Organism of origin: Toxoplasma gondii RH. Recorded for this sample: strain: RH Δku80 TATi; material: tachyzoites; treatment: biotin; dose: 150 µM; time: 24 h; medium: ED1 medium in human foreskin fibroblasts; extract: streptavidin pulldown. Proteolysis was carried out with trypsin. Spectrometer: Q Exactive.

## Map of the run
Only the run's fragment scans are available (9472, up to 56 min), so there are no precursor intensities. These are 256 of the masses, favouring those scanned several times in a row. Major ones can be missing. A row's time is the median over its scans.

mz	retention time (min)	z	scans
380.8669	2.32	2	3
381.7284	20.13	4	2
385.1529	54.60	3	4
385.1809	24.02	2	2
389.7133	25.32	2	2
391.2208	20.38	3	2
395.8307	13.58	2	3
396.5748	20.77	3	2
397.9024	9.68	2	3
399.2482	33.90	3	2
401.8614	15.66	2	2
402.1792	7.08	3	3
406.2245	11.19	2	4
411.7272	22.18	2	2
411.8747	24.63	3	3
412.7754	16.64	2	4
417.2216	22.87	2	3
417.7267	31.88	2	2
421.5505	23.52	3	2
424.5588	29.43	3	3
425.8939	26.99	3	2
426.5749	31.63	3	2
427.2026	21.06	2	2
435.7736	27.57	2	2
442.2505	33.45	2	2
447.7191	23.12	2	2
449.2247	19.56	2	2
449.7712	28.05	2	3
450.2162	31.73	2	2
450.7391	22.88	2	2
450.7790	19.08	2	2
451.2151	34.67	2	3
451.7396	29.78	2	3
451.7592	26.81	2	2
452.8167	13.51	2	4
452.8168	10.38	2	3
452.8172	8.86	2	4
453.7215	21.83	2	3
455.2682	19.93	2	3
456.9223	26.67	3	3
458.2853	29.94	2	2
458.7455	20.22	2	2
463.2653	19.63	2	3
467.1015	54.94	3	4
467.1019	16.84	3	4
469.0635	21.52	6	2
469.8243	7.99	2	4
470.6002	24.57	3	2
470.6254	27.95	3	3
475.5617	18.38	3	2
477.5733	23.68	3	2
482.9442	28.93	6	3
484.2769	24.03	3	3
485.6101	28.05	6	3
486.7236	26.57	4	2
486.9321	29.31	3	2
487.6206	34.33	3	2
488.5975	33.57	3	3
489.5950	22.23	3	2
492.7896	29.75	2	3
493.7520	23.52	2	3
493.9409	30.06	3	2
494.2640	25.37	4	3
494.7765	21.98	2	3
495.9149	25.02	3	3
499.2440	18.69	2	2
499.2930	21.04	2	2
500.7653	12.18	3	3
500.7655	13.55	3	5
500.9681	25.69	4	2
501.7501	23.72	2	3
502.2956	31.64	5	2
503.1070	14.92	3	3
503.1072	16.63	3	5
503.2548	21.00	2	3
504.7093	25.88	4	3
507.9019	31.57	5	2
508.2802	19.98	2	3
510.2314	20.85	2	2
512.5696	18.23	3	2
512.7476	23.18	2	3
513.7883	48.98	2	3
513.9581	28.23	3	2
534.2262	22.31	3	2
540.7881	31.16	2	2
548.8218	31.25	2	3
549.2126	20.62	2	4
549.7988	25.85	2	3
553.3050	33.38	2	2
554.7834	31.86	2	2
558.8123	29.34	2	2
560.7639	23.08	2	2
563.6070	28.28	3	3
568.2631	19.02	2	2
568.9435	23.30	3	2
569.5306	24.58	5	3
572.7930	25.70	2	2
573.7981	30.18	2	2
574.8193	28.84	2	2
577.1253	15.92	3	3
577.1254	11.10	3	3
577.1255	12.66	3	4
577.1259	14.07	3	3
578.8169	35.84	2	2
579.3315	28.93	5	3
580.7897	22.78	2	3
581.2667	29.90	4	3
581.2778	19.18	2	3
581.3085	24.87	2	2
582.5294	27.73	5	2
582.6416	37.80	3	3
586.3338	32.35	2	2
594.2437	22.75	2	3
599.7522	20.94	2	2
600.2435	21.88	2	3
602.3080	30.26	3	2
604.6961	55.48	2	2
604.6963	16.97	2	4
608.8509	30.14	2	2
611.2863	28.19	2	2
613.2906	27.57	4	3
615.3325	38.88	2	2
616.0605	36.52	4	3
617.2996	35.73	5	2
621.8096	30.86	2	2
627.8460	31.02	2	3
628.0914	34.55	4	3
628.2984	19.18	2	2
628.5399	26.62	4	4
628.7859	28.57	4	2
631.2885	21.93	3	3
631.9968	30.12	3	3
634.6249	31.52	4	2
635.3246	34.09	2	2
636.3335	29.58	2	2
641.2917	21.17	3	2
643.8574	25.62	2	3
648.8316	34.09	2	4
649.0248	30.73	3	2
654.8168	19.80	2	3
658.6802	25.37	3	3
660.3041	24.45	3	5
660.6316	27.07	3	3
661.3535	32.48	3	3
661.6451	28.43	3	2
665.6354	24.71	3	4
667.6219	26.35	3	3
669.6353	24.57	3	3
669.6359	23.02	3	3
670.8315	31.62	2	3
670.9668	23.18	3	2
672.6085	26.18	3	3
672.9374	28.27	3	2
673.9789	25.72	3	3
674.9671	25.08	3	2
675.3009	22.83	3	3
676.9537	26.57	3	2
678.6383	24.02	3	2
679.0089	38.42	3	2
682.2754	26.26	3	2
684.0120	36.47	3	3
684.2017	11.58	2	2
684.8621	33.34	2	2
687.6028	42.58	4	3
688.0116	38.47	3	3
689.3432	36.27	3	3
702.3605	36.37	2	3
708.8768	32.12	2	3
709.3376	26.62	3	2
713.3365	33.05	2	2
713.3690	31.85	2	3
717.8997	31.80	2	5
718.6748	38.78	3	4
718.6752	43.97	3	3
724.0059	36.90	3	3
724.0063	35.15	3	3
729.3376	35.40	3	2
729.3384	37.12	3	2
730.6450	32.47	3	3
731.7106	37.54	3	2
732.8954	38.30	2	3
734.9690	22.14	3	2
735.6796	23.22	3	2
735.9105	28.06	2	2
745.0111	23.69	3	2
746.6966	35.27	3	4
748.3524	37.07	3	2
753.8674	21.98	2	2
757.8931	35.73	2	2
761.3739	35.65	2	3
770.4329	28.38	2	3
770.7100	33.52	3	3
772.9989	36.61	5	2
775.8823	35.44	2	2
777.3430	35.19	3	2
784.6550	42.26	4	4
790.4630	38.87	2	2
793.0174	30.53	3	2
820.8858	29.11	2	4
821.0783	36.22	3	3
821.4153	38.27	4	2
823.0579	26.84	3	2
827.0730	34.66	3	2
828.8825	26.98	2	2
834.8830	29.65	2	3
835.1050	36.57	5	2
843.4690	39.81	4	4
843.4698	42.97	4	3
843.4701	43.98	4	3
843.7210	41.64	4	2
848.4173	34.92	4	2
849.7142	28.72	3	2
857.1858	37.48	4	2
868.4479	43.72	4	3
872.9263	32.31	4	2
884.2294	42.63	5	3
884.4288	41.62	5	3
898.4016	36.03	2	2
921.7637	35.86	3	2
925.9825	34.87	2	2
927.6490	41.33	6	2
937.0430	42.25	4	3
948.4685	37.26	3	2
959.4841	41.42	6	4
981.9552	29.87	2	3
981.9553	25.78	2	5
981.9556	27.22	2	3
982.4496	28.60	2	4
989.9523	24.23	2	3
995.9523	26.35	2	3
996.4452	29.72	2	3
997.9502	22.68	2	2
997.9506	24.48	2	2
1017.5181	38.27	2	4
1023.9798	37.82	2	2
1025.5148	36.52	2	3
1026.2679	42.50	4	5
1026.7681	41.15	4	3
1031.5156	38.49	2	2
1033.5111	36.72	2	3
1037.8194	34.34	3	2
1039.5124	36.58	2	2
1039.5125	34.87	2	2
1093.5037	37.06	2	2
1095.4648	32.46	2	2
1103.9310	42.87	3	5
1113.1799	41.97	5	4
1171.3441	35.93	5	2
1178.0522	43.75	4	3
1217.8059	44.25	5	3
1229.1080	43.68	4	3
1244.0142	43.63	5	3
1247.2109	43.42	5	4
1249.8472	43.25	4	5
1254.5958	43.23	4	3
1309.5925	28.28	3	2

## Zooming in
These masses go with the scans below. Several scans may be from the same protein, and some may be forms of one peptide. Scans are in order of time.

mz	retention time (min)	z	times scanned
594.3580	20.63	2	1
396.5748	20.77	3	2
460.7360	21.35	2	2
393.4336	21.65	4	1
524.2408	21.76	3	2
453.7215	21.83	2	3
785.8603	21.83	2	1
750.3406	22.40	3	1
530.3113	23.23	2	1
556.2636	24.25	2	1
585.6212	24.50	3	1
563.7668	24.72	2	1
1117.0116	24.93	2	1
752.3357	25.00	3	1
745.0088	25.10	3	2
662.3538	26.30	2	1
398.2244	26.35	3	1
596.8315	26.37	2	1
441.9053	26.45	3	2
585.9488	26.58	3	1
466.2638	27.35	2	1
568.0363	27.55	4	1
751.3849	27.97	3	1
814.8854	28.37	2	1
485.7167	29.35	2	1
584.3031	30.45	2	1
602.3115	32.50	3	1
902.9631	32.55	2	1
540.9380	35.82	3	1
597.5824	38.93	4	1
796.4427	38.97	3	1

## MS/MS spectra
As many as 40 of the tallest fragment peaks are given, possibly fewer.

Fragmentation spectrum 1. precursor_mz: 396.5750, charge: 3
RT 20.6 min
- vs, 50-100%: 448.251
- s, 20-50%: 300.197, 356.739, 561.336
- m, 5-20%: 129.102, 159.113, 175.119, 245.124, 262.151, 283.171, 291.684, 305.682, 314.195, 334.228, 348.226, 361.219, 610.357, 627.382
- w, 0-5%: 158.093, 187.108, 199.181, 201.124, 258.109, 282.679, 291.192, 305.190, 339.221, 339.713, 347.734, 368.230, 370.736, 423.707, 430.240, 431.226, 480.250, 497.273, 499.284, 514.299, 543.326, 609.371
Suggested sequence: KKQELLSVSR, 0.99
Source protein: Acetyl-CoA carboxylase ACC1 (TGRH88_000360, A0A7J6KFZ0)
Ions assigned: b2++ 129.102 | y1-NH3 158.093 | internal-SV-CO 159.113 | y1 175.119 | internal-SV 187.108 | internal-LS 201.124 | y2-NH3 245.124 | internal-QE 258.109 | y2 262.151 | b5-H2O++ 305.190 | b5-NH3++ 305.682 | b5++ 314.195 | y3 361.219 | b3-NH3 368.230 | b6++ 370.736 | y4-H2O 430.240 | y4-NH3 431.226 | y4 448.251 | b4-NH3 497.273 | internal-KQEL 499.284 | b4 514.299 | y5-H2O 543.326 | y5 561.336 | b5-H2O 609.371 | b5-NH3 610.357 | b5 627.382

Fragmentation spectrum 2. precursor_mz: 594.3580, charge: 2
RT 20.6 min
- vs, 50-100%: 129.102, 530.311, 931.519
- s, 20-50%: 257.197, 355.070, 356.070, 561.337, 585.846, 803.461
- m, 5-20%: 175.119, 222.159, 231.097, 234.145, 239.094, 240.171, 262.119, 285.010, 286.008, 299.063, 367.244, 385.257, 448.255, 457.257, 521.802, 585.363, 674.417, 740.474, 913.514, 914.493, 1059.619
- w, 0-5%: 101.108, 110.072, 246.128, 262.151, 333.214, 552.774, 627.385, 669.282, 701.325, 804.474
The same neutral mass as scan 1, at another charge and at about the same time. Recurring here: that scan's b5, y1, y2, y4 and y5.
Suggested sequence: KKQELLSVSR, 0.99
Source protein: Acetyl-CoA carboxylase ACC1 (TGRH88_000360, A0A7J6KFZ0)
Ions assigned: a1 101.108 | y1 175.119 | b2-NH3 240.171 | b2 257.197 | y2 262.151 | b3-H2O 367.244 | b3 385.257 | y4 448.255 | y8-H2O++ 457.257 | y9-NH3++ 521.802 | y9++ 530.311 | y5 561.337 | parent-H2O++ 585.363 | parent-NH3++ 585.846 | b5 627.385 | y6 674.417 | b6 740.474 | y7 803.461 | y8-H2O 913.514 | y8-NH3 914.493 | y8 931.519 | y9 1059.619

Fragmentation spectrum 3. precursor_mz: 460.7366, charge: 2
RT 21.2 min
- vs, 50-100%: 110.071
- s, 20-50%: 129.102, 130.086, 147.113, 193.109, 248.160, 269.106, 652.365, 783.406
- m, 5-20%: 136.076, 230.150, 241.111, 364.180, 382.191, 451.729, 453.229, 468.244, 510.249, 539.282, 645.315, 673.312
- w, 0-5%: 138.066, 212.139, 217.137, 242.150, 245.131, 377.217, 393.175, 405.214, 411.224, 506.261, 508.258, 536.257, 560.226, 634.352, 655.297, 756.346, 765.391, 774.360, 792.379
Suggested sequence: HMLAGYTK, 0.99
Source protein: Acetyl-CoA carboxylase ACC1 (TGRH88_000360, A0A7J6KFZ0)
Ions assigned: H immonium 110.071 | y1-H2O 129.102 | y1-NH3 130.086 | Y immonium 136.076 | y1 147.113 | internal-ML-CO 217.137 | y2-H2O 230.150 | a2 241.111 | internal-LAG 242.150 | internal-ML 245.131 | y2 248.160 | b2 269.106 | b3-H2O 364.180 | b3 382.191 | internal-AGYT 393.175 | internal-LAGY 405.214 | y3 411.224 | parent-H2O++ 451.729 | b4 453.229 | y4 468.244 | b5 510.249 | y5 539.282 | y6-H2O 634.352 | a6 645.315 | y6 652.365 | b6-H2O 655.297 | b6 673.312 | b7-H2O 756.346 | y7-H2O 765.391 | b7 774.360 | y7 783.406

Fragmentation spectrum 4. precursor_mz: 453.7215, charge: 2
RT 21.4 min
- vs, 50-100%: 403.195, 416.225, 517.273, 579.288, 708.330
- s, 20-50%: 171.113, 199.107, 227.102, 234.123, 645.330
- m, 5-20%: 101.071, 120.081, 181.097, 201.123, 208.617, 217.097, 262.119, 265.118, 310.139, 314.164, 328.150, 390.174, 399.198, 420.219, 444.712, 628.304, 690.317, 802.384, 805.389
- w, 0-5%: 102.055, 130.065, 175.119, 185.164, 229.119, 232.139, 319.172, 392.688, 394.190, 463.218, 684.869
Suggested sequence: TPEYPSGR, 0.90
Source protein: Acetyl-CoA carboxylase ACC1 (TGRH88_000360, A0A7J6KFZ0)
Ions assigned: E immonium 102.055 | a2 171.113 | y1 175.119 | b2-H2O 181.097 | b2 199.107 | y4++ 208.617 | internal-PE 227.102 | y2 232.139 | b3-H2O 310.139 | y3 319.172 | b3 328.150 | y7-H2O++ 394.190 | y4-NH3 399.198 | y7++ 403.195 | y4 416.225 | parent-H2O++ 444.712 | y5 579.288 | y6-H2O 690.317 | y6 708.330 | y7 805.389
Looks chimeric with: NFQPSTGR [z=2] - b2 262.119 | b3 390.174 | y4 420.219 | y5 517.273 | y6 645.330

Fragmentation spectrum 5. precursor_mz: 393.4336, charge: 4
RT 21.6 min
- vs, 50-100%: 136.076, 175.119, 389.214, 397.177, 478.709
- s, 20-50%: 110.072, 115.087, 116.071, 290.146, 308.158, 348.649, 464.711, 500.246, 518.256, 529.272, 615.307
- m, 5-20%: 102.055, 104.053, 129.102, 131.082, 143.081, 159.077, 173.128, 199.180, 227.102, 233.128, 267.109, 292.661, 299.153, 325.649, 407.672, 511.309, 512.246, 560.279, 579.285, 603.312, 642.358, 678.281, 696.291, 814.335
Suggested sequence: HEKDADPYPEVDR, 0.99
Source protein: Acetyl-CoA carboxylase ACC1 (TGRH88_000360, A0A7J6KFZ0)
Ions assigned: E immonium 102.055 | H immonium 110.072 | Y immonium 136.076 | y1 175.119 | internal-PE 227.102 | b2 267.109 | y2 290.146 | y5-H2O++ 299.153 | y5++ 308.158 | b6++ 348.649 | y3 389.214 | b7++ 397.177 | b8++ 478.709 | y4-H2O 500.246 | y4 518.256 | y5 615.307 | b6-H2O 678.281 | b6 696.291

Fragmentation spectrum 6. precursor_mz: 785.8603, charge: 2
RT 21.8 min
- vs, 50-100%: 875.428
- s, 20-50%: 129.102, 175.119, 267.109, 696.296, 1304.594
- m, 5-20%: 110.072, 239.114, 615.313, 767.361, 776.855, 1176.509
Same neutral mass as scan 5, in a different charge state and at about the same time. Shared peaks include scan 5's b2, b6, y1 and y5.
Suggested sequence: HEKDADPYPEVDR, 0.90
Source protein: Acetyl-CoA carboxylase ACC1 (TGRH88_000360, A0A7J6KFZ0)
Ions assigned: H immonium 110.072 | y1 175.119 | a2 239.114 | b2 267.109 | y5 615.313 | b6 696.296 | parent-H2O++ 776.855 | y7 875.428 | y10 1176.509 | y11 1304.594

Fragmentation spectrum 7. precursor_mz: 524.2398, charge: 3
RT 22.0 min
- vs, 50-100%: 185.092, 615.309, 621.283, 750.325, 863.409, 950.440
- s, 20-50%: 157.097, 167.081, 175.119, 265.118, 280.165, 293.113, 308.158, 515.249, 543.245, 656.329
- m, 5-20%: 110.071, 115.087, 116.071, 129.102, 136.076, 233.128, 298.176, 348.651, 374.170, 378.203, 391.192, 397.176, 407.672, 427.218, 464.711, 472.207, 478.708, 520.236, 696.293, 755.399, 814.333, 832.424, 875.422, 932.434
Same neutral mass as scan 5, in a different charge state and at about the same time. Recurring here: that scan's b6, b6++, b7++, b8++, y1, y5 and y5++.
Suggested sequence: HEKDADPYPEVDR, 0.90
Source protein: Acetyl-CoA carboxylase ACC1 (TGRH88_000360, A0A7J6KFZ0)
Ions assigned: H immonium 110.071 | Y immonium 136.076 | y1 175.119 | y5++ 308.158 | b6++ 348.651 | b7++ 397.176 | b8++ 478.708 | y5 615.309 | b6 696.293 | y7 875.422

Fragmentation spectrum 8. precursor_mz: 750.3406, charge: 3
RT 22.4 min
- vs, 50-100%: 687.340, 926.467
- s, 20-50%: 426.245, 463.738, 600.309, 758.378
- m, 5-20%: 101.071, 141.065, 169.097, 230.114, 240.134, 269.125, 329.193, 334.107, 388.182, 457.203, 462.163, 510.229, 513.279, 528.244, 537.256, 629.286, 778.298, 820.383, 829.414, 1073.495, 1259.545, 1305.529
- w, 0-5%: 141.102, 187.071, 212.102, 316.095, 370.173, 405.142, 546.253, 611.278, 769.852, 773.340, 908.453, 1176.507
Suggested sequence: GTQTSATGSAGAGEM[+15.9949]PAASSSPPGR, 0.99
Source protein: Acetyl-CoA carboxylase ACC1 (TGRH88_000360, A0A7J6KFZ0)
Ions assigned: Q immonium 101.071 | b2-H2O 141.065 | internal-PA-CO 141.102 | internal-PA 169.097 | internal-GE 187.071 | internal-TQ-H2O 212.102 | internal-TQ 230.114 | internal-PAA 240.134 | b3-H2O 269.125 | internal-GEM[+15.9949]-H2O 316.095 | y3 329.193 | internal-GEM[+15.9949] 334.107 | b4-H2O 370.173 | b4 388.182 | internal-AGEM[+15.9949] 405.142 | y4 426.245 | b5-H2O 457.203 | y10++ 463.738 | y5 513.279 | b6-H2O 528.244 | y11++ 537.256 | b6 546.253 | y6 600.309 | b7-H2O 629.286 | y7 687.340 | y8 758.378 | y9 829.414 | y10-H2O 908.453 | y10 926.467 | y11 1073.495 | b14 1176.507 | b15-CH4SO 1259.545 | b15-H2O 1305.529

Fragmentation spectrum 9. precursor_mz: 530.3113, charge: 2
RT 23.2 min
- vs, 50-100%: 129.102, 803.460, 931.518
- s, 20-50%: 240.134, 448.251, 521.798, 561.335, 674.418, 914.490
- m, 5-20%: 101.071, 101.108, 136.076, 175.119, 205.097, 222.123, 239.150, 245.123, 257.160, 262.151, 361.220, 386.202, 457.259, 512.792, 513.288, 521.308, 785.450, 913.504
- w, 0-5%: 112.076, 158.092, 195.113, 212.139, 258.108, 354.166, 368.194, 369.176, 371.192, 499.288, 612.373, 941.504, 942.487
Against scan 2, this peptide measures about 128.09 Da lighter. Shared peaks include scan 2's y1, y2, y4, y5, y6, y7 and y8. Shifted by that mass: scan 2's b3 to 257.160 (b2 here), b5 to 499.288 (b4 here), b6 to 612.373 (b5 here).
Suggested sequence: KQELLSVSR, 0.99
Source protein: Acetyl-CoA carboxylase ACC1 (TGRH88_000360, A0A7J6KFZ0)
Ions assigned: Q immonium 101.071 | a1 101.108 | y1-NH3 158.092 | y1 175.119 | b2-H2O 239.150 | b2-NH3 240.134 | y2-NH3 245.123 | b2 257.160 | internal-QE 258.108 | y2 262.151 | y3 361.220 | b3-H2O 368.194 | b3-NH3 369.176 | internal-QEL 371.192 | b3 386.202 | y4 448.251 | y8-H2O++ 457.259 | b4 499.288 | parent-H2O++ 521.308 | parent-NH3++ 521.798 | y5 561.335 | b5 612.373 | y6 674.418 | y7-H2O 785.450 | y7 803.460 | y8-H2O 913.504 | y8-NH3 914.490 | y8 931.518

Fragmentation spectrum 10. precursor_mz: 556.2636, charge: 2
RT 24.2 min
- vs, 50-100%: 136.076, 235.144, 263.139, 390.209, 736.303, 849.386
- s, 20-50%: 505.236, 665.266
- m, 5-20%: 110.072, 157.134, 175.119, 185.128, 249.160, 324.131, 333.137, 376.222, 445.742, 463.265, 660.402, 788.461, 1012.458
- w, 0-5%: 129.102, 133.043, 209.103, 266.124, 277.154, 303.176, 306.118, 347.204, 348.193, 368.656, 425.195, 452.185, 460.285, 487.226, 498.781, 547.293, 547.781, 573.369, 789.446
Suggested sequence: VYIAC[+57.0215]N[+0.9840]SGAR, 0.99
Source protein: Acetyl-CoA carboxylase ACC1 (TGRH88_000360, A0A7J6KFZ0)
Ions assigned: C(cam) immonium 133.043 | Y immonium 136.076 | internal-IA-CO 157.134 | y1 175.119 | internal-IA 185.128 | a2 235.144 | internal-YI-CO 249.160 | b2 263.139 | internal-YI 277.154 | y3 303.176 | y6-H2O++ 324.131 | y6++ 333.137 | internal-YIA 348.193 | y7++ 368.656 | b3 376.222 | y4 390.209 | y8++ 425.195 | y5-H2O 487.226 | y5 505.236 | y6 665.266 | y7 736.303 | y8 849.386 | y9 1012.458

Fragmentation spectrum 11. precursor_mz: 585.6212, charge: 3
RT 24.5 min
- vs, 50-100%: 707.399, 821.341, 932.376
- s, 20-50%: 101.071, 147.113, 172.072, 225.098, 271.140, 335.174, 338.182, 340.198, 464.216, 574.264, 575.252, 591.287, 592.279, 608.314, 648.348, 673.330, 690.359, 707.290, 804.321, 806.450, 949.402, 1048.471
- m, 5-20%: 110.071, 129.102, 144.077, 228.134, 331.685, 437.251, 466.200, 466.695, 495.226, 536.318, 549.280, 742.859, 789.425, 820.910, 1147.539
Suggested sequence: NGVSHLVVQNDQEGMK, 0.99
Source protein: Acetyl-CoA carboxylase ACC1 (TGRH88_000360, A0A7J6KFZ0)
Ions assigned: Q immonium 101.071 | H immonium 110.071 | y1-H2O 129.102 | a2 144.077 | y1 147.113 | b2 172.072 | internal-SH 225.098 | internal-VQ 228.134 | b3 271.140 | y3 335.174 | internal-SHL 338.182 | internal-VSHL 437.251 | y4 464.216 | y8-H2O++ 466.200 | y8-NH3++ 466.695 | b5 495.226 | y5-NH3 575.252 | b6-NH3 591.287 | y5 592.279 | b6 608.314 | b7-NH3 690.359 | y13++ 742.859 | b8-NH3 789.425 | y7-NH3 804.321 | b8 806.450 | y15++ 820.910 | y7 821.341 | y8-NH3 932.376 | y8 949.402 | y9 1048.471 | y10 1147.539

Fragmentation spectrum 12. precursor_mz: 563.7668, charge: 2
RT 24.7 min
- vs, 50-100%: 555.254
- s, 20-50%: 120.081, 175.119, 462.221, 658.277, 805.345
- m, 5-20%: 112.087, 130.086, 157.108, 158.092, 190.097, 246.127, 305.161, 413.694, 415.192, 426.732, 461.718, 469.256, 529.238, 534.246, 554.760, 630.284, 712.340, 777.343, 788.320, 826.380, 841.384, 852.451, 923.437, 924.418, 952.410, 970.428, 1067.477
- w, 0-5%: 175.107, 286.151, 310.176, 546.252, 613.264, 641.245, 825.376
Suggested sequence: REENEFFR, 0.99
Source protein: Acetyl-CoA carboxylase ACC1 (TGRH88_000360, A0A7J6KFZ0)
Ions assigned: R-NH3 immonium 112.087 | F immonium 120.081 | y1-H2O 157.108 | y1-NH3 158.092 | y1 175.119 | b2 286.151 | y2-NH3 305.161 | b3 415.192 | y3 469.256 | b4 529.238 | parent-H2O++ 554.760 | parent-NH3++ 555.254 | a5 630.284 | b5-NH3 641.245 | b5 658.277 | y5 712.340 | b6-NH3 788.320 | b6 805.345 | y6 841.384 | a7 924.418 | b7 952.410 | y7 970.428

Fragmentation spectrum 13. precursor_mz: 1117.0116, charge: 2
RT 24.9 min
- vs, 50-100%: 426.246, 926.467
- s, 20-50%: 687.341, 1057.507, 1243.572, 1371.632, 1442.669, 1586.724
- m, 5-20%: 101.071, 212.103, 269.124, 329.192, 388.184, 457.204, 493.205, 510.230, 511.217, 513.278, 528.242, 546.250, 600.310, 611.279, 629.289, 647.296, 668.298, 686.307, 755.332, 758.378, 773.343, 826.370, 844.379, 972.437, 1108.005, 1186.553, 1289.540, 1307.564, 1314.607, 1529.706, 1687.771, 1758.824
Against scan 8, the neutral mass is about 15.99 Da lighter. Shared peaks include that scan's b6, y3, y4, y5, y6, y7, y8 and y10. Moved by the same mass: that scan's y11 to 1057.507.
Suggested sequence: GTQTSATGSAGAGEMPAASSSPPGR, 0.99
Source protein: Acetyl-CoA carboxylase ACC1 (TGRH88_000360, A0A7J6KFZ0)
Ions assigned: Q immonium 101.071 | b3-H2O 269.124 | y3 329.192 | b4 388.184 | y4 426.246 | b5-H2O 457.204 | y5 513.278 | b6-H2O 528.242 | b6 546.250 | y6 600.310 | b7-H2O 629.289 | b7 647.296 | y7 687.341 | y8 758.378 | b9-H2O 773.343 | y19++ 844.379 | y10 926.467 | b12-H2O 972.437 | y11 1057.507 | parent-H2O++ 1108.005 | y12 1186.553 | y13 1243.572 | b15-H2O 1289.540 | b15 1307.564 | y14 1314.607 | y15 1371.632 | y16 1442.669 | y17 1529.706 | y18 1586.724 | y19 1687.771 | y20 1758.824

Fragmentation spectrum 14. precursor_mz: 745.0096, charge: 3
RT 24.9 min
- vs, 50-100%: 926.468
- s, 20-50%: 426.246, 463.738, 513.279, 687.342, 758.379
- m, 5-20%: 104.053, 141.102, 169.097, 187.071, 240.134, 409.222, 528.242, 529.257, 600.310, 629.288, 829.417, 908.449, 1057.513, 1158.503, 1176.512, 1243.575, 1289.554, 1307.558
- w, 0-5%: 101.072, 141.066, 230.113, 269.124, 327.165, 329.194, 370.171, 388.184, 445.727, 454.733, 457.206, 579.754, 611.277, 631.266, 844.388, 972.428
The same neutral mass as scan 13, at another charge and at about the same time. The peaks in common include scan 13's y5, y6, y7, y8, y10, y11, y13 and y19++.
Suggested sequence: GTQTSATGSAGAGEMPAASSSPPGR, 0.99
Source protein: Acetyl-CoA carboxylase ACC1 (TGRH88_000360, A0A7J6KFZ0)
Ions assigned: Q immonium 101.072 | M immonium 104.053 | b2-H2O 141.066 | internal-PA-CO 141.102 | internal-PA 169.097 | internal-GE 187.071 | internal-TQ 230.113 | internal-PAA 240.134 | b3-H2O 269.124 | internal-PAAS 327.165 | y3 329.194 | b4-H2O 370.171 | b4 388.184 | y4-NH3 409.222 | y4 426.246 | y10-H2O++ 454.733 | b5-H2O 457.206 | y10++ 463.738 | y5 513.279 | b6-H2O 528.242 | y11++ 529.257 | y6 600.310 | b7-H2O 629.288 | y7 687.342 | y8 758.379 | y9 829.417 | y19++ 844.388 | y10 926.468 | y11 1057.513 | b14-H2O 1158.503 | b14 1176.512 | y13 1243.575 | b15-H2O 1289.554 | b15 1307.558

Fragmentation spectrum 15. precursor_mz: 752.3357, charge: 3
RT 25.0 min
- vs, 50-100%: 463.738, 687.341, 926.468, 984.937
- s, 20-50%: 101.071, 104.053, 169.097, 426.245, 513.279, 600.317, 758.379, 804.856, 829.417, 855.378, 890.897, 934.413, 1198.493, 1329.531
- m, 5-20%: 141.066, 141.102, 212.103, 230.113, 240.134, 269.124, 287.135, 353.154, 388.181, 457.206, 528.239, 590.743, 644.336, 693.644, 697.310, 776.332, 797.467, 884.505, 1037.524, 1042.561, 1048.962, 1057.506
Compared with scan 13, this peptide measures about 21.98 Da heavier. Recurring here: scan 13's b4, y4, y5, y7, y8, y10 and y11. Moved by the same mass, divided by the ion's charge: scan 13's b15 to 1329.531, y19++ to 855.378.
Suggested sequence: GTQTSATGSAGAGEMPAASSSPPGR with a sodium ion in place of a proton (+21.982 Da) (unlocalised), 0.90
Source protein: Acetyl-CoA carboxylase ACC1 (TGRH88_000360, A0A7J6KFZ0)
Ions assigned: Q immonium 101.071 | M immonium 104.053 | b2-H2O 141.066 | internal-PA-CO 141.102 | internal-PA 169.097 | internal-TQ-H2O 212.103 | internal-TQ 230.113 | internal-PAA 240.134 | b3-H2O 269.124 | b3 287.135 | b4 388.181 | y4 426.245 | b5-H2O 457.206 | y10++ 463.738 | y5 513.279 | b6-H2O 528.239 | y7 687.341 | y15++ 697.310 | y8 758.379 | y18++ 804.856 | y9 829.417 | y19++ 855.378 | y20++ 890.897 | y10 926.468 | y21++ 934.413 | y22++ 984.937 | y23++ 1048.962 | y11 1057.506 | b14 1198.493 | b15 1329.531

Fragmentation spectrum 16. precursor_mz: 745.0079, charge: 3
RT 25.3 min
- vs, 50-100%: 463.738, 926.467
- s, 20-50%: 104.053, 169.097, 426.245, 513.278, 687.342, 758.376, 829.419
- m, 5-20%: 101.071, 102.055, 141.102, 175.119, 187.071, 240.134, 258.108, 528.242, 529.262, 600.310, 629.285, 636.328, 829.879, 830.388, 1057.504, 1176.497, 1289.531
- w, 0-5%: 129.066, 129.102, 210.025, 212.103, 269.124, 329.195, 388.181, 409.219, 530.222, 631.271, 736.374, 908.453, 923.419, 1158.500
The same precursor as scan 14 and at about the same time. The peaks in common include that scan's y6, y7, y8, y9, y10, y10++, y11 and y11++.
Suggested sequence: GTQTSATGSAGAGEMPAASSSPPGR, 0.90
Source protein: Acetyl-CoA carboxylase ACC1 (TGRH88_000360, A0A7J6KFZ0)
Ions assigned: Q immonium 101.071 | E immonium 102.055 | M immonium 104.053 | internal-AG 129.066 | internal-PA-CO 141.102 | internal-PA 169.097 | y1 175.119 | internal-GE 187.071 | internal-PAA 240.134 | internal-AGE 258.108 | b3-H2O 269.124 | y3 329.195 | b4 388.181 | y4-NH3 409.219 | y4 426.245 | y10++ 463.738 | y5 513.278 | b6-H2O 528.242 | y11++ 529.262 | y6 600.310 | b7-H2O 629.285 | y7 687.342 | y8 758.376 | y9 829.419 | y10-H2O 908.453 | y21++ 923.419 | y10 926.467 | y11 1057.504 | b14-H2O 1158.500 | b14 1176.497 | b15-H2O 1289.531

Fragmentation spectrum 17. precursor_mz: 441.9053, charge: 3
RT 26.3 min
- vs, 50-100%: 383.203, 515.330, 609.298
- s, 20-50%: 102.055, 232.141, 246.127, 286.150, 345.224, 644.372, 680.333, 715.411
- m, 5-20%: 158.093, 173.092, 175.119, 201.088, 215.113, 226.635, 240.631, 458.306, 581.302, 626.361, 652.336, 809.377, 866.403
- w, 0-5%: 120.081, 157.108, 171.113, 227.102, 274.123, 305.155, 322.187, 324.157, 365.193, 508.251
Suggested sequence: REPPEAEGLLGR, 0.99
Source protein: Acetyl-CoA carboxylase ACC1 (TGRH88_000360, A0A7J6KFZ0)
Ions assigned: E immonium 102.055 | y1-H2O 157.108 | y1-NH3 158.093 | internal-GL 171.113 | internal-EA-CO 173.092 | y1 175.119 | internal-EA 201.088 | y2-NH3 215.113 | internal-EP 227.102 | y2 232.141 | b4++ 240.631 | b2 286.150 | b5++ 305.155 | internal-EPP 324.157 | y3 345.224 | b3-H2O 365.193 | b3 383.203 | y4 458.306 | y5 515.330 | a5 581.302 | b5 609.298 | y6-H2O 626.361 | y6 644.372 | a6 652.336 | b6 680.333 | y7 715.411 | b7 809.377 | b8 866.403

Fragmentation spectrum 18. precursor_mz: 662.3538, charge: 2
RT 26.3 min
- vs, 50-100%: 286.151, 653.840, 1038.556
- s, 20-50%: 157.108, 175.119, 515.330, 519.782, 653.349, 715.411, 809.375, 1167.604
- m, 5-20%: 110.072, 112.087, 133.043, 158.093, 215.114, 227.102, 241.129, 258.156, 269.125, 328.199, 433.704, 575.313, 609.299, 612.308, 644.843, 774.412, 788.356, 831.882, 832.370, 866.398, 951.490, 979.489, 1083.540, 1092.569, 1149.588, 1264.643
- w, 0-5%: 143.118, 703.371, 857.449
Same neutral mass as scan 17, in a different charge state and at about the same time. Shared peaks include that scan's b2, b5, b7, b8, y1, y5 and y7.
Suggested sequence: REPPEAEGLLGR, 0.99
Source protein: Acetyl-CoA carboxylase ACC1 (TGRH88_000360, A0A7J6KFZ0)
Ions assigned: R-NH3 immonium 112.087 | y1-H2O 157.108 | y1-NH3 158.093 | y1 175.119 | y2-NH3 215.114 | internal-EP 227.102 | a2 258.156 | b2-NH3 269.125 | b2 286.151 | y3-NH3 328.199 | b8++ 433.704 | y5 515.330 | y10++ 519.782 | b5 609.299 | parent-H2O++ 653.349 | parent-NH3++ 653.840 | y7 715.411 | b7 809.375 | b8 866.398 | a9 951.490 | b9 979.489 | y10 1038.556 | b10 1092.569 | b11 1149.588 | y11 1167.604

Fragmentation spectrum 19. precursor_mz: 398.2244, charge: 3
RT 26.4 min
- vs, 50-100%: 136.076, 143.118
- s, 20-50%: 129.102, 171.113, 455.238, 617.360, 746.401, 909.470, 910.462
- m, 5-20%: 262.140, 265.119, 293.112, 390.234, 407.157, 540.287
Suggested sequence: IGLYENLKDK, 0.99
Source protein: Acetyl-CoA carboxylase ACC1 (TGRH88_000360, A0A7J6KFZ0)
Ions assigned: y1-H2O 129.102 | Y immonium 136.076 | a2 143.118 | b2 171.113 | y2 262.140 | internal-YE-CO 265.119 | internal-YE 293.112 | y3 390.234 | internal-YEN 407.157 | y7++ 455.238 | y9++ 540.287 | y5 617.360 | y6 746.401 | y7 909.470

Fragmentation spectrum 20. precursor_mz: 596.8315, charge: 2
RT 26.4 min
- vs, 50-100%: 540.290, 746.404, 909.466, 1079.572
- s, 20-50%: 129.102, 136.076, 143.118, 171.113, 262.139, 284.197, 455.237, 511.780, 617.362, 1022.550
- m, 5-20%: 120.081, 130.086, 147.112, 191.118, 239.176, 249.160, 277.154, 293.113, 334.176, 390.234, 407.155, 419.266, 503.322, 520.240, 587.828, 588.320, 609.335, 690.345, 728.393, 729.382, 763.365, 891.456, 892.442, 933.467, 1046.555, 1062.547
The same neutral mass as scan 19, at another charge and at about the same time. Recurring here: that scan's b2, y2, y3, y5, y6, y7, y7++ and y9++.
Suggested sequence: IGLYENLKDK, 0.99
Source protein: Acetyl-CoA carboxylase ACC1 (TGRH88_000360, A0A7J6KFZ0)
Ions assigned: y1-H2O 129.102 | y1-NH3 130.086 | Y immonium 136.076 | a2 143.118 | y1 147.112 | b2 171.113 | internal-LY-CO 249.160 | y2 262.139 | internal-LY 277.154 | b3 284.197 | internal-YE 293.113 | internal-GLY 334.176 | y3 390.234 | internal-YEN 407.155 | y7++ 455.237 | y4 503.322 | y8++ 511.780 | internal-LYEN 520.240 | y9++ 540.290 | parent-H2O++ 587.828 | parent-NH3++ 588.320 | y5 617.362 | b6 690.345 | y6-H2O 728.393 | y6-NH3 729.382 | y6 746.404 | y7-H2O 891.456 | y7-NH3 892.442 | y7 909.466 | y8 1022.550 | b9 1046.555 | y9-NH3 1062.547 | y9 1079.572

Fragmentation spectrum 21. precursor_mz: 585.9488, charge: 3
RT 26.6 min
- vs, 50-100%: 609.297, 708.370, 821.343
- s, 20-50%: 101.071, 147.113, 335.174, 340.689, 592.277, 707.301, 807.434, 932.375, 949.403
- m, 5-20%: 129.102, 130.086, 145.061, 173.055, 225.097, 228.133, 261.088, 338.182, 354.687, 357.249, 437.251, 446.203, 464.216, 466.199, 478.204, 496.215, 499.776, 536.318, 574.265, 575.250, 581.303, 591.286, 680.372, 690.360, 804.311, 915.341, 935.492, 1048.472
Compared with scan 11, the neutral mass is about 0.98 Da heavier. Shared peaks include scan 11's y1, y3, y4, y5, y7, y8 and y9. Moved by the same mass: scan 11's b2 to 173.055, b5 to 496.215, b6 to 609.297, b8 to 807.434.
Suggested sequence: N[+0.9840]GVSHLVVQNDQEGMK, 0.98
Source protein: Acetyl-CoA carboxylase ACC1 (TGRH88_000360, A0A7J6KFZ0)
Ions assigned: Q immonium 101.071 | y1-H2O 129.102 | y1-NH3 130.086 | a2 145.061 | y1 147.113 | b2 173.055 | internal-SH 225.097 | internal-VQ 228.133 | y3 335.174 | internal-SHL 338.182 | b7++ 354.687 | internal-VSHL 437.251 | y4-H2O 446.203 | y4 464.216 | y8-H2O++ 466.199 | b5-H2O 478.204 | b5 496.215 | y5-NH3 575.250 | a6 581.303 | b6-H2O 591.286 | y5 592.277 | b6 609.297 | a7 680.372 | b7-H2O 690.360 | y6 707.301 | b7 708.370 | y7-NH3 804.311 | b8 807.434 | y7 821.343 | y8-NH3 932.375 | b9 935.492 | y8 949.403 | y9 1048.472

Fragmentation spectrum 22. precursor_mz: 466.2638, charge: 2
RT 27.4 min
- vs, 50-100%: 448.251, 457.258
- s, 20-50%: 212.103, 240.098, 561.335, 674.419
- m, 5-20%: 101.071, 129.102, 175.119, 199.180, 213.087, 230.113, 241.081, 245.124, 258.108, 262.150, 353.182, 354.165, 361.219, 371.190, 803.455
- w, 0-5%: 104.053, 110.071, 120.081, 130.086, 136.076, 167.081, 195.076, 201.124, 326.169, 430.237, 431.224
Compared with scan 9, the neutral mass is about 128.09 Da lighter. Shared peaks include scan 9's y1, y2, y3, y4, y5, y6 and y7. Shifted by that mass: that scan's b3 to 258.108 (b2 here), b4 to 371.190 (b3 here).
Suggested sequence: QELLSVSR, 0.99
Source protein: Acetyl-CoA carboxylase ACC1 (TGRH88_000360, A0A7J6KFZ0)
Ions assigned: a1 101.071 | y1 175.119 | internal-LS 201.124 | a2 230.113 | b2-H2O 240.098 | b2-NH3 241.081 | y2-NH3 245.124 | b2 258.108 | y2 262.150 | b3-H2O 353.182 | b3-NH3 354.165 | y3 361.219 | b3 371.190 | y4-H2O 430.237 | y4-NH3 431.224 | y4 448.251 | parent-H2O++ 457.258 | y5 561.335 | y6 674.419 | y7 803.455

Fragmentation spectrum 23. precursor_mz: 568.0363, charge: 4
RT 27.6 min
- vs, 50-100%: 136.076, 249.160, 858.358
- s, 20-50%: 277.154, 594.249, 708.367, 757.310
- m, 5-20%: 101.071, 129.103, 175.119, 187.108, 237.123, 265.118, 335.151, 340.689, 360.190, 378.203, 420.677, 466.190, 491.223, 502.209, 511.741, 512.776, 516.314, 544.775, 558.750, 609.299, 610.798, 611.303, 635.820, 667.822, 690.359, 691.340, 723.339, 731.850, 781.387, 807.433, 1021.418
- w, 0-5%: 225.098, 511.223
Against scan 21, the neutral mass is about 513.29 Da heavier. Shared peaks include that scan's b6, b7 and b8.
Suggested sequence: N[+0.9840]GVSHLVVQNDQEGM[+15.9949]KEVLR, 0.80
Source protein: Acetyl-CoA carboxylase ACC1 (TGRH88_000360, A0A7J6KFZ0), if the peptide is right
Ions assigned: Q immonium 101.071 | y1 175.119 | y4 516.314 | y9-NH3++ 544.775 | b6 609.299 | y10++ 610.798 | y10++ isotope 611.303 | y11-CH4SO++ 635.820 | y11++ 667.822 | b7-H2O 690.359 | b7-NH3 691.340 | b7 708.367 | y12-NH3++ 723.339 | y12++ 731.850 | y13++ 781.387 | b8 807.433

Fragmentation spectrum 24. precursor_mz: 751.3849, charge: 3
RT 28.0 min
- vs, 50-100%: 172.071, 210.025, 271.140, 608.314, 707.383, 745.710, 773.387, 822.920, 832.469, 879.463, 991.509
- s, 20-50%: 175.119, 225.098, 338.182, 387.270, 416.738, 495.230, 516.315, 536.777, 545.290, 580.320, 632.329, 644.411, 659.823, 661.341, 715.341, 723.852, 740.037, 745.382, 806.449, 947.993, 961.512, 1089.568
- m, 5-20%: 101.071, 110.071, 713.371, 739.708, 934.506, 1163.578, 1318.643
Relative to scan 11, this peptide measures about 497.29 Da heavier. The peaks in common include that scan's b2, b3, b5, b6 and b8. Shifted by that mass: that scan's y1 to 644.411 (y5 here), y3 to 832.469 (y7 here), y4 to 961.512 (y8 here), y5 to 1089.568 (y9 here), y7 to 1318.643 (y11 here).
Suggested sequence: NGVSHLVVQNDQEGMKEVLR, 0.99
Source protein: Acetyl-CoA carboxylase ACC1 (TGRH88_000360, A0A7J6KFZ0)
Ions assigned: Q immonium 101.071 | H immonium 110.071 | b2 172.071 | y1 175.119 | internal-SH 225.098 | b3 271.140 | internal-SHL 338.182 | y3 387.270 | y7++ 416.738 | b5 495.230 | y4 516.315 | y9-NH3++ 536.777 | y9++ 545.290 | a6 580.320 | b6 608.314 | y5 644.411 | y11++ 659.823 | y17+++ 661.341 | b7 707.383 | y19+++ 713.371 | y12-NH3++ 715.341 | y12++ 723.852 | parent-H2O+++ 745.382 | parent-NH3+++ 745.710 | y13++ 773.387 | b8 806.449 | y14++ 822.920 | y7 832.469 | y15++ 879.463 | b9 934.506 | y16++ 947.993 | y8 961.512 | y17++ 991.509 | y9 1089.568 | b11 1163.578 | y11 1318.643

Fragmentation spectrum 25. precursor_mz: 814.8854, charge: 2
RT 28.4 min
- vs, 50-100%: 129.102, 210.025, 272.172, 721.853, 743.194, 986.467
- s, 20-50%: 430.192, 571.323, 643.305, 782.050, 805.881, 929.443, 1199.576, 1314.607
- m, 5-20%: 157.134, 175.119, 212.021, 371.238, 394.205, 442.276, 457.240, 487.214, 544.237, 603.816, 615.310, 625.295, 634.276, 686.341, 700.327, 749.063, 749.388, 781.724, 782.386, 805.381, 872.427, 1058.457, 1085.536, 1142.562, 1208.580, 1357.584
Suggested sequence: GEKDGGVGGWDEAVPR, 0.99
Source protein: Acetyl-CoA carboxylase ACC1 (TGRH88_000360, A0A7J6KFZ0)
Ions assigned: y1 175.119 | y2 272.172 | y3 371.238 | b4 430.192 | y4 442.276 | b5 487.214 | b6 544.237 | y5 571.323 | a7 615.310 | b7-H2O 625.295 | b7 643.305 | y6 686.341 | b8 700.327 | y14++ 721.853 | parent-H2O++ 805.881 | y7 872.427 | y8 929.443 | y9 986.467 | b11 1058.457 | y10 1085.536 | y11 1142.562 | y12 1199.576 | y13 1314.607 | b14 1357.584

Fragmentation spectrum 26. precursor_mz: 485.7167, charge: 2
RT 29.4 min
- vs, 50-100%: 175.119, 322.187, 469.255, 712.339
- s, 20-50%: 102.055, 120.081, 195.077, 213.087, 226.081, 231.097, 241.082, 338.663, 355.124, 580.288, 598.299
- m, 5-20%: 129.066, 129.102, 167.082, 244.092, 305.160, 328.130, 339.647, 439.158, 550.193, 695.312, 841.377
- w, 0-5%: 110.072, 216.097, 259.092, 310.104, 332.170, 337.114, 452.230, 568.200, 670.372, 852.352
Relative to scan 12, the neutral mass is about 156.10 Da lighter. Recurring here: scan 12's y1, y3, y5 and y6. Moved by the same mass: scan 12's b3 to 259.092 (b2 here).
Suggested sequence: EENEFFR, 0.99
Source protein: Acetyl-CoA carboxylase ACC1 (TGRH88_000360, A0A7J6KFZ0)
Ions assigned: a1 102.055 | F immonium 120.081 | y1 175.119 | internal-EN-CO 216.097 | internal-EN-H2O 226.081 | a2 231.097 | b2-H2O 241.082 | internal-EN 244.092 | b2 259.092 | y2-NH3 305.160 | y2 322.187 | b3-H2O 355.124 | y3-NH3 452.230 | y3 469.255 | y4-H2O 580.288 | y4 598.299 | y5-NH3 695.312 | y5 712.339 | y6 841.377

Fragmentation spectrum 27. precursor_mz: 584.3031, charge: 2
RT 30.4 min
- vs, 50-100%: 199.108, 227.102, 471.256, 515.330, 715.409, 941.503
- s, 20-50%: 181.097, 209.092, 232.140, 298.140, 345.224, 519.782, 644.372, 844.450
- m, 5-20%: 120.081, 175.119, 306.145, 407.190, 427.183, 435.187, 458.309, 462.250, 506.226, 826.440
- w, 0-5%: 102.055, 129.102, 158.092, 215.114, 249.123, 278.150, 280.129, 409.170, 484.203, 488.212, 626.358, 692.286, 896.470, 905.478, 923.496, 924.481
Compared with scan 18, this peptide measures about 156.10 Da lighter. Recurring here: that scan's y1, y5, y7 and y10++.
Suggested sequence: EPPEAEGLLGR, 0.99
Source protein: Acetyl-CoA carboxylase ACC1 (TGRH88_000360, A0A7J6KFZ0)
Ions assigned: a1 102.055 | y1-NH3 158.092 | y1 175.119 | a2 199.108 | b2-H2O 209.092 | y2-NH3 215.114 | b2 227.102 | y2 232.140 | internal-PEA-H2O 280.129 | internal-PEA 298.140 | b3-H2O 306.145 | y3 345.224 | internal-PEAE 427.183 | b4-H2O 435.187 | y4 458.309 | y9-H2O++ 462.250 | y9++ 471.256 | internal-PEAEG 484.203 | b5-H2O 506.226 | y5 515.330 | y10++ 519.782 | y6-H2O 626.358 | y6 644.372 | b7-H2O 692.286 | y7 715.409 | y8-H2O 826.440 | y8 844.450 | y9-H2O 923.496 | y9-NH3 924.481 | y9 941.503

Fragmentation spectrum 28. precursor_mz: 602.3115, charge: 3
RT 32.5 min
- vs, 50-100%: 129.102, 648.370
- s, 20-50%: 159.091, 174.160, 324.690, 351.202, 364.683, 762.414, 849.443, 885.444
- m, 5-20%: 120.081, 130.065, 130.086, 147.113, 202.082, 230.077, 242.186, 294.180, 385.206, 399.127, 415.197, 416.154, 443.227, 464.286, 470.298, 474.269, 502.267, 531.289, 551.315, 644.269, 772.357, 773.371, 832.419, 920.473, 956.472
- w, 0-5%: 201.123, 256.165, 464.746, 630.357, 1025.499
Suggested sequence: IKVEWNDASNPSLGFK, 0.99
Source protein: Acetyl-CoA carboxylase ACC1 (TGRH88_000360, A0A7J6KFZ0)
Ions assigned: F immonium 120.081 | y1-H2O 129.102 | y1-NH3 130.086 | y1 147.113 | W immonium 159.091 | internal-SL 201.123 | internal-SN 202.082 | internal-ND 230.077 | b2 242.186 | y2 294.180 | y6++ 324.690 | y3 351.202 | internal-VEW 415.197 | internal-WND 416.154 | b7++ 443.227 | y4 464.286 | b4 470.298 | internal-PSLGF 502.267 | y5 551.315 | y6-H2O 630.357 | y6 648.370 | y7 762.414 | y14-H2O++ 773.371 | y8-NH3 832.419 | y8 849.443 | b7 885.444 | y9 920.473 | b8 956.472 | b9-H2O 1025.499

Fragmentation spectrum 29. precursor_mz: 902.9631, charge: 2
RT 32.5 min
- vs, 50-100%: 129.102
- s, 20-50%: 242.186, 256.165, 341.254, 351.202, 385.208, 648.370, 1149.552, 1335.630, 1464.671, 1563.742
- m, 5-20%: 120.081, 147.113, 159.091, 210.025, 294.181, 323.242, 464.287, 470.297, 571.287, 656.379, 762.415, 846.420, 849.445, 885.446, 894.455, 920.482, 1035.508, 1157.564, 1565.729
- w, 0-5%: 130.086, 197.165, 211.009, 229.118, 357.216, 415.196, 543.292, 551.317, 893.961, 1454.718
The same neutral mass as scan 28, at another charge and at about the same time. The peaks in common include that scan's y2, y3, y4, y5, y6, y7, y8 and y9.
Suggested sequence: IKVEWNDASNPSLGFK, 0.99
Source protein: Acetyl-CoA carboxylase ACC1 (TGRH88_000360, A0A7J6KFZ0)
Ions assigned: F immonium 120.081 | y1-H2O 129.102 | y1-NH3 130.086 | y1 147.113 | W immonium 159.091 | internal-VE 229.118 | b2 242.186 | y2 294.181 | b3-H2O 323.242 | b3 341.254 | y3 351.202 | internal-KVE 357.216 | internal-VEW 415.196 | y4 464.287 | b4 470.297 | internal-KVEW 543.292 | y5 551.317 | y6 648.370 | b5 656.379 | y7 762.415 | y15++ 846.420 | y8 849.445 | b7 885.446 | parent-H2O++ 893.961 | parent-NH3++ 894.455 | y9 920.482 | y10 1035.508 | y11 1149.552 | b10 1157.564 | y12 1335.630 | b13 1454.718 | y13 1464.671 | y14 1563.742

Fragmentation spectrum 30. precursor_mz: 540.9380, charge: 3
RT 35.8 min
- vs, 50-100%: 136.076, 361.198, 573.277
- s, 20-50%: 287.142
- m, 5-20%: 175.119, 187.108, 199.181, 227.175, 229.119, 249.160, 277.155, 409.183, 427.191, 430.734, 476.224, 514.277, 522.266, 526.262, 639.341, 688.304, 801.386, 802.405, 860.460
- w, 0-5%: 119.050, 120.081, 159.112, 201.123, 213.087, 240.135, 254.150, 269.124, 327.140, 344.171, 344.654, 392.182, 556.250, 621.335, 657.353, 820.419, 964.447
Suggested sequence: VSAQGTLYLDPDWR, 0.99
Source protein: Acetyl-CoA carboxylase ACC1 (TGRH88_000360, A0A7J6KFZ0)
Ions assigned: Y immonium 136.076 | a2 159.112 | y1 175.119 | b2 187.108 | internal-LD-CO 201.123 | internal-DP 213.087 | internal-LD 229.119 | b3-H2O 240.135 | internal-LY-CO 249.160 | internal-LY 277.155 | y4++ 287.142 | y2-NH3 344.171 | y5++ 344.654 | y2 361.198 | internal-YLD 392.182 | y3 476.224 | b6-H2O 526.262 | y4-NH3 556.250 | y4 573.277 | b7-H2O 639.341 | b7 657.353 | y5 688.304 | y6 801.386 | b8-H2O 802.405 | b8 820.419 | y7 964.447

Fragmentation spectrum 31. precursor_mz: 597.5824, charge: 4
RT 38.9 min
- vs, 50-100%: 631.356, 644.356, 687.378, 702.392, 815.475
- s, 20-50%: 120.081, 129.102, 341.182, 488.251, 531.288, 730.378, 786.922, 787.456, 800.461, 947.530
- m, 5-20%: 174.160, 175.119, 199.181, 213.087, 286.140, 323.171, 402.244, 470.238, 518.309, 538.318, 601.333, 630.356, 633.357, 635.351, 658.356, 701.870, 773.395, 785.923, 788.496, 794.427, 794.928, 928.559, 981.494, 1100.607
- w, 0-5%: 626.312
Suggested sequence: RFVLDAIIGDPDKFIGVENLR, 0.99
Source protein: Acetyl-CoA carboxylase ACC1 (TGRH88_000360, A0A7J6KFZ0)
Ions assigned: F immonium 120.081 | y1 175.119 | internal-DP 213.087 | internal-IGD 286.140 | internal-PDK 341.182 | y3 402.244 | internal-PDKF 488.251 | y4 531.288 | y9++ 538.318 | internal-PDKFI 601.333 | y5 630.356 | b5 631.356 | y11-H2O++ 635.351 | y11++ 644.356 | internal-PDKFIG 658.356 | y6 687.378 | y12++ 701.870 | b6 702.392 | y13++ 730.378 | b14-NH3++ 785.923 | y14++ 786.922 | b14++ 794.427 | b14++ isotope 794.928 | y7 800.461 | b7 815.475 | b8 928.559 | y8 947.530 | b10 1100.607

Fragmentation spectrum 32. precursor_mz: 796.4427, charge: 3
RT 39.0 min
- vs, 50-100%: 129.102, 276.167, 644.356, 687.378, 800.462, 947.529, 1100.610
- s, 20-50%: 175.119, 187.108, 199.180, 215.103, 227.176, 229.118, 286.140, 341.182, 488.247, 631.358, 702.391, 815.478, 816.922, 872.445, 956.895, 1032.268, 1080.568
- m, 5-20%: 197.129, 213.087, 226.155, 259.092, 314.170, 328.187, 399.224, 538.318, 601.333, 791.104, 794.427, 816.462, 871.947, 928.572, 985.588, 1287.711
The same neutral mass as scan 31, in a different charge state and at about the same time. The peaks in common include that scan's b10, b14++, y1, y6, y7, y8, y9++ and y11++.
Suggested sequence: RFVLDAIIGDPDKFIGVENLR, 0.99
Source protein: Acetyl-CoA carboxylase ACC1 (TGRH88_000360, A0A7J6KFZ0)
Ions assigned: y1 175.119 | internal-II-CO 199.180 | internal-DP 213.087 | internal-II 227.176 | internal-LD 229.118 | internal-IGD 286.140 | internal-VLD 328.187 | internal-PDK 341.182 | internal-VLDA 399.224 | internal-PDKF 488.247 | y9++ 538.318 | internal-PDKFI 601.333 | b5 631.358 | y11++ 644.356 | y6 687.378 | b6 702.391 | b14++ 794.427 | y7 800.462 | b7 815.478 | b8 928.572 | y8 947.529 | b9 985.588 | b10 1100.610 | y11 1287.711

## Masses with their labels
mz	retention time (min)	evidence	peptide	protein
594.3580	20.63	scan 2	KKQELLSVSR	Acetyl-CoA carboxylase ACC1 (A0A7J6KFZ0)
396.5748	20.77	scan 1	KKQELLSVSR	Acetyl-CoA carboxylase ACC1 (A0A7J6KFZ0)
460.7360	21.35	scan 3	HMLAGYTK	Acetyl-CoA carboxylase ACC1 (A0A7J6KFZ0)
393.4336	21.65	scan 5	HEKDADPYPEVDR	Acetyl-CoA carboxylase ACC1 (A0A7J6KFZ0)
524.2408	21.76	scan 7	HEKDADPYPEVDR	Acetyl-CoA carboxylase ACC1 (A0A7J6KFZ0)
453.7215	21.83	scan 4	TPEYPSGR	Acetyl-CoA carboxylase ACC1 (A0A7J6KFZ0)
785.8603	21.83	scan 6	HEKDADPYPEVDR	Acetyl-CoA carboxylase ACC1 (A0A7J6KFZ0)
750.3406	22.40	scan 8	GTQTSATGSAGAGEM[+15.9949]PAASSSPPGR	Acetyl-CoA carboxylase ACC1 (A0A7J6KFZ0)
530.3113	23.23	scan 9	KQELLSVSR	Acetyl-CoA carboxylase ACC1 (A0A7J6KFZ0)
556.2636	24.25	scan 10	VYIAC[+57.0215]N[+0.9840]SGAR	Acetyl-CoA carboxylase ACC1 (A0A7J6KFZ0)
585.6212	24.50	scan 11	NGVSHLVVQNDQEGMK	Acetyl-CoA carboxylase ACC1 (A0A7J6KFZ0)
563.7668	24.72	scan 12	REENEFFR	Acetyl-CoA carboxylase ACC1 (A0A7J6KFZ0)
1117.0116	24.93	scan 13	GTQTSATGSAGAGEMPAASSSPPGR	Acetyl-CoA carboxylase ACC1 (A0A7J6KFZ0)
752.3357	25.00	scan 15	GTQTSATGSAGAGEMPAASSSPPGR with a sodium ion in place of a proton (+21.982 Da); the site is not settled	Acetyl-CoA carboxylase ACC1 (A0A7J6KFZ0)
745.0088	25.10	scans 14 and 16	GTQTSATGSAGAGEMPAASSSPPGR	Acetyl-CoA carboxylase ACC1 (A0A7J6KFZ0)
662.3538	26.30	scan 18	REPPEAEGLLGR	Acetyl-CoA carboxylase ACC1 (A0A7J6KFZ0)
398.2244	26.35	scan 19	IGLYENLKDK	Acetyl-CoA carboxylase ACC1 (A0A7J6KFZ0)
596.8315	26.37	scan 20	IGLYENLKDK	Acetyl-CoA carboxylase ACC1 (A0A7J6KFZ0)
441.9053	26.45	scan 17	REPPEAEGLLGR	Acetyl-CoA carboxylase ACC1 (A0A7J6KFZ0)
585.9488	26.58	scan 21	N[+0.9840]GVSHLVVQNDQEGMK	Acetyl-CoA carboxylase ACC1 (A0A7J6KFZ0)
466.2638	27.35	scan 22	QELLSVSR	Acetyl-CoA carboxylase ACC1 (A0A7J6KFZ0)
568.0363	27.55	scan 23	N[+0.9840]GVSHLVVQNDQEGM[+15.9949]KEVLR (uncertain)	Acetyl-CoA carboxylase ACC1 (A0A7J6KFZ0), if the peptide is right
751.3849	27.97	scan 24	NGVSHLVVQNDQEGMKEVLR	Acetyl-CoA carboxylase ACC1 (A0A7J6KFZ0)
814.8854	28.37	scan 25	GEKDGGVGGWDEAVPR	Acetyl-CoA carboxylase ACC1 (A0A7J6KFZ0)
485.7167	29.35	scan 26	EENEFFR	Acetyl-CoA carboxylase ACC1 (A0A7J6KFZ0)
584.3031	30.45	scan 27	EPPEAEGLLGR	Acetyl-CoA carboxylase ACC1 (A0A7J6KFZ0)
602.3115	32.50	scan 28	IKVEWNDASNPSLGFK	Acetyl-CoA carboxylase ACC1 (A0A7J6KFZ0)
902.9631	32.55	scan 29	IKVEWNDASNPSLGFK	Acetyl-CoA carboxylase ACC1 (A0A7J6KFZ0)
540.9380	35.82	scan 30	VSAQGTLYLDPDWR	Acetyl-CoA carboxylase ACC1 (A0A7J6KFZ0)
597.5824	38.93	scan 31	RFVLDAIIGDPDKFIGVENLR	Acetyl-CoA carboxylase ACC1 (A0A7J6KFZ0)
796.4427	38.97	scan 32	RFVLDAIIGDPDKFIGVENLR	Acetyl-CoA carboxylase ACC1 (A0A7J6KFZ0)

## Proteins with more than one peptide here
- Scans 1, 2, 3, 4, 5, 6, 7, 8, 9, 10, 11, 12, 13, 14, 15, 16, 17, 18, 19, 20, 21, 22, 24, 25, 26, 27, 28, 29, 30, 31 and 32: 19 peptides of Acetyl-CoA carboxylase ACC1 (TGRH88_000360, A0A7J6KFZ0). These scans cover residues 1772-1783, 1793-1817, 1824-1854, 1893-1908, 1918-1931, 1948-1955, 1994-2029, 2060-2080, 2160-2179 and 2220-2227 of its 2600 residues. Scan 23 may belong here too.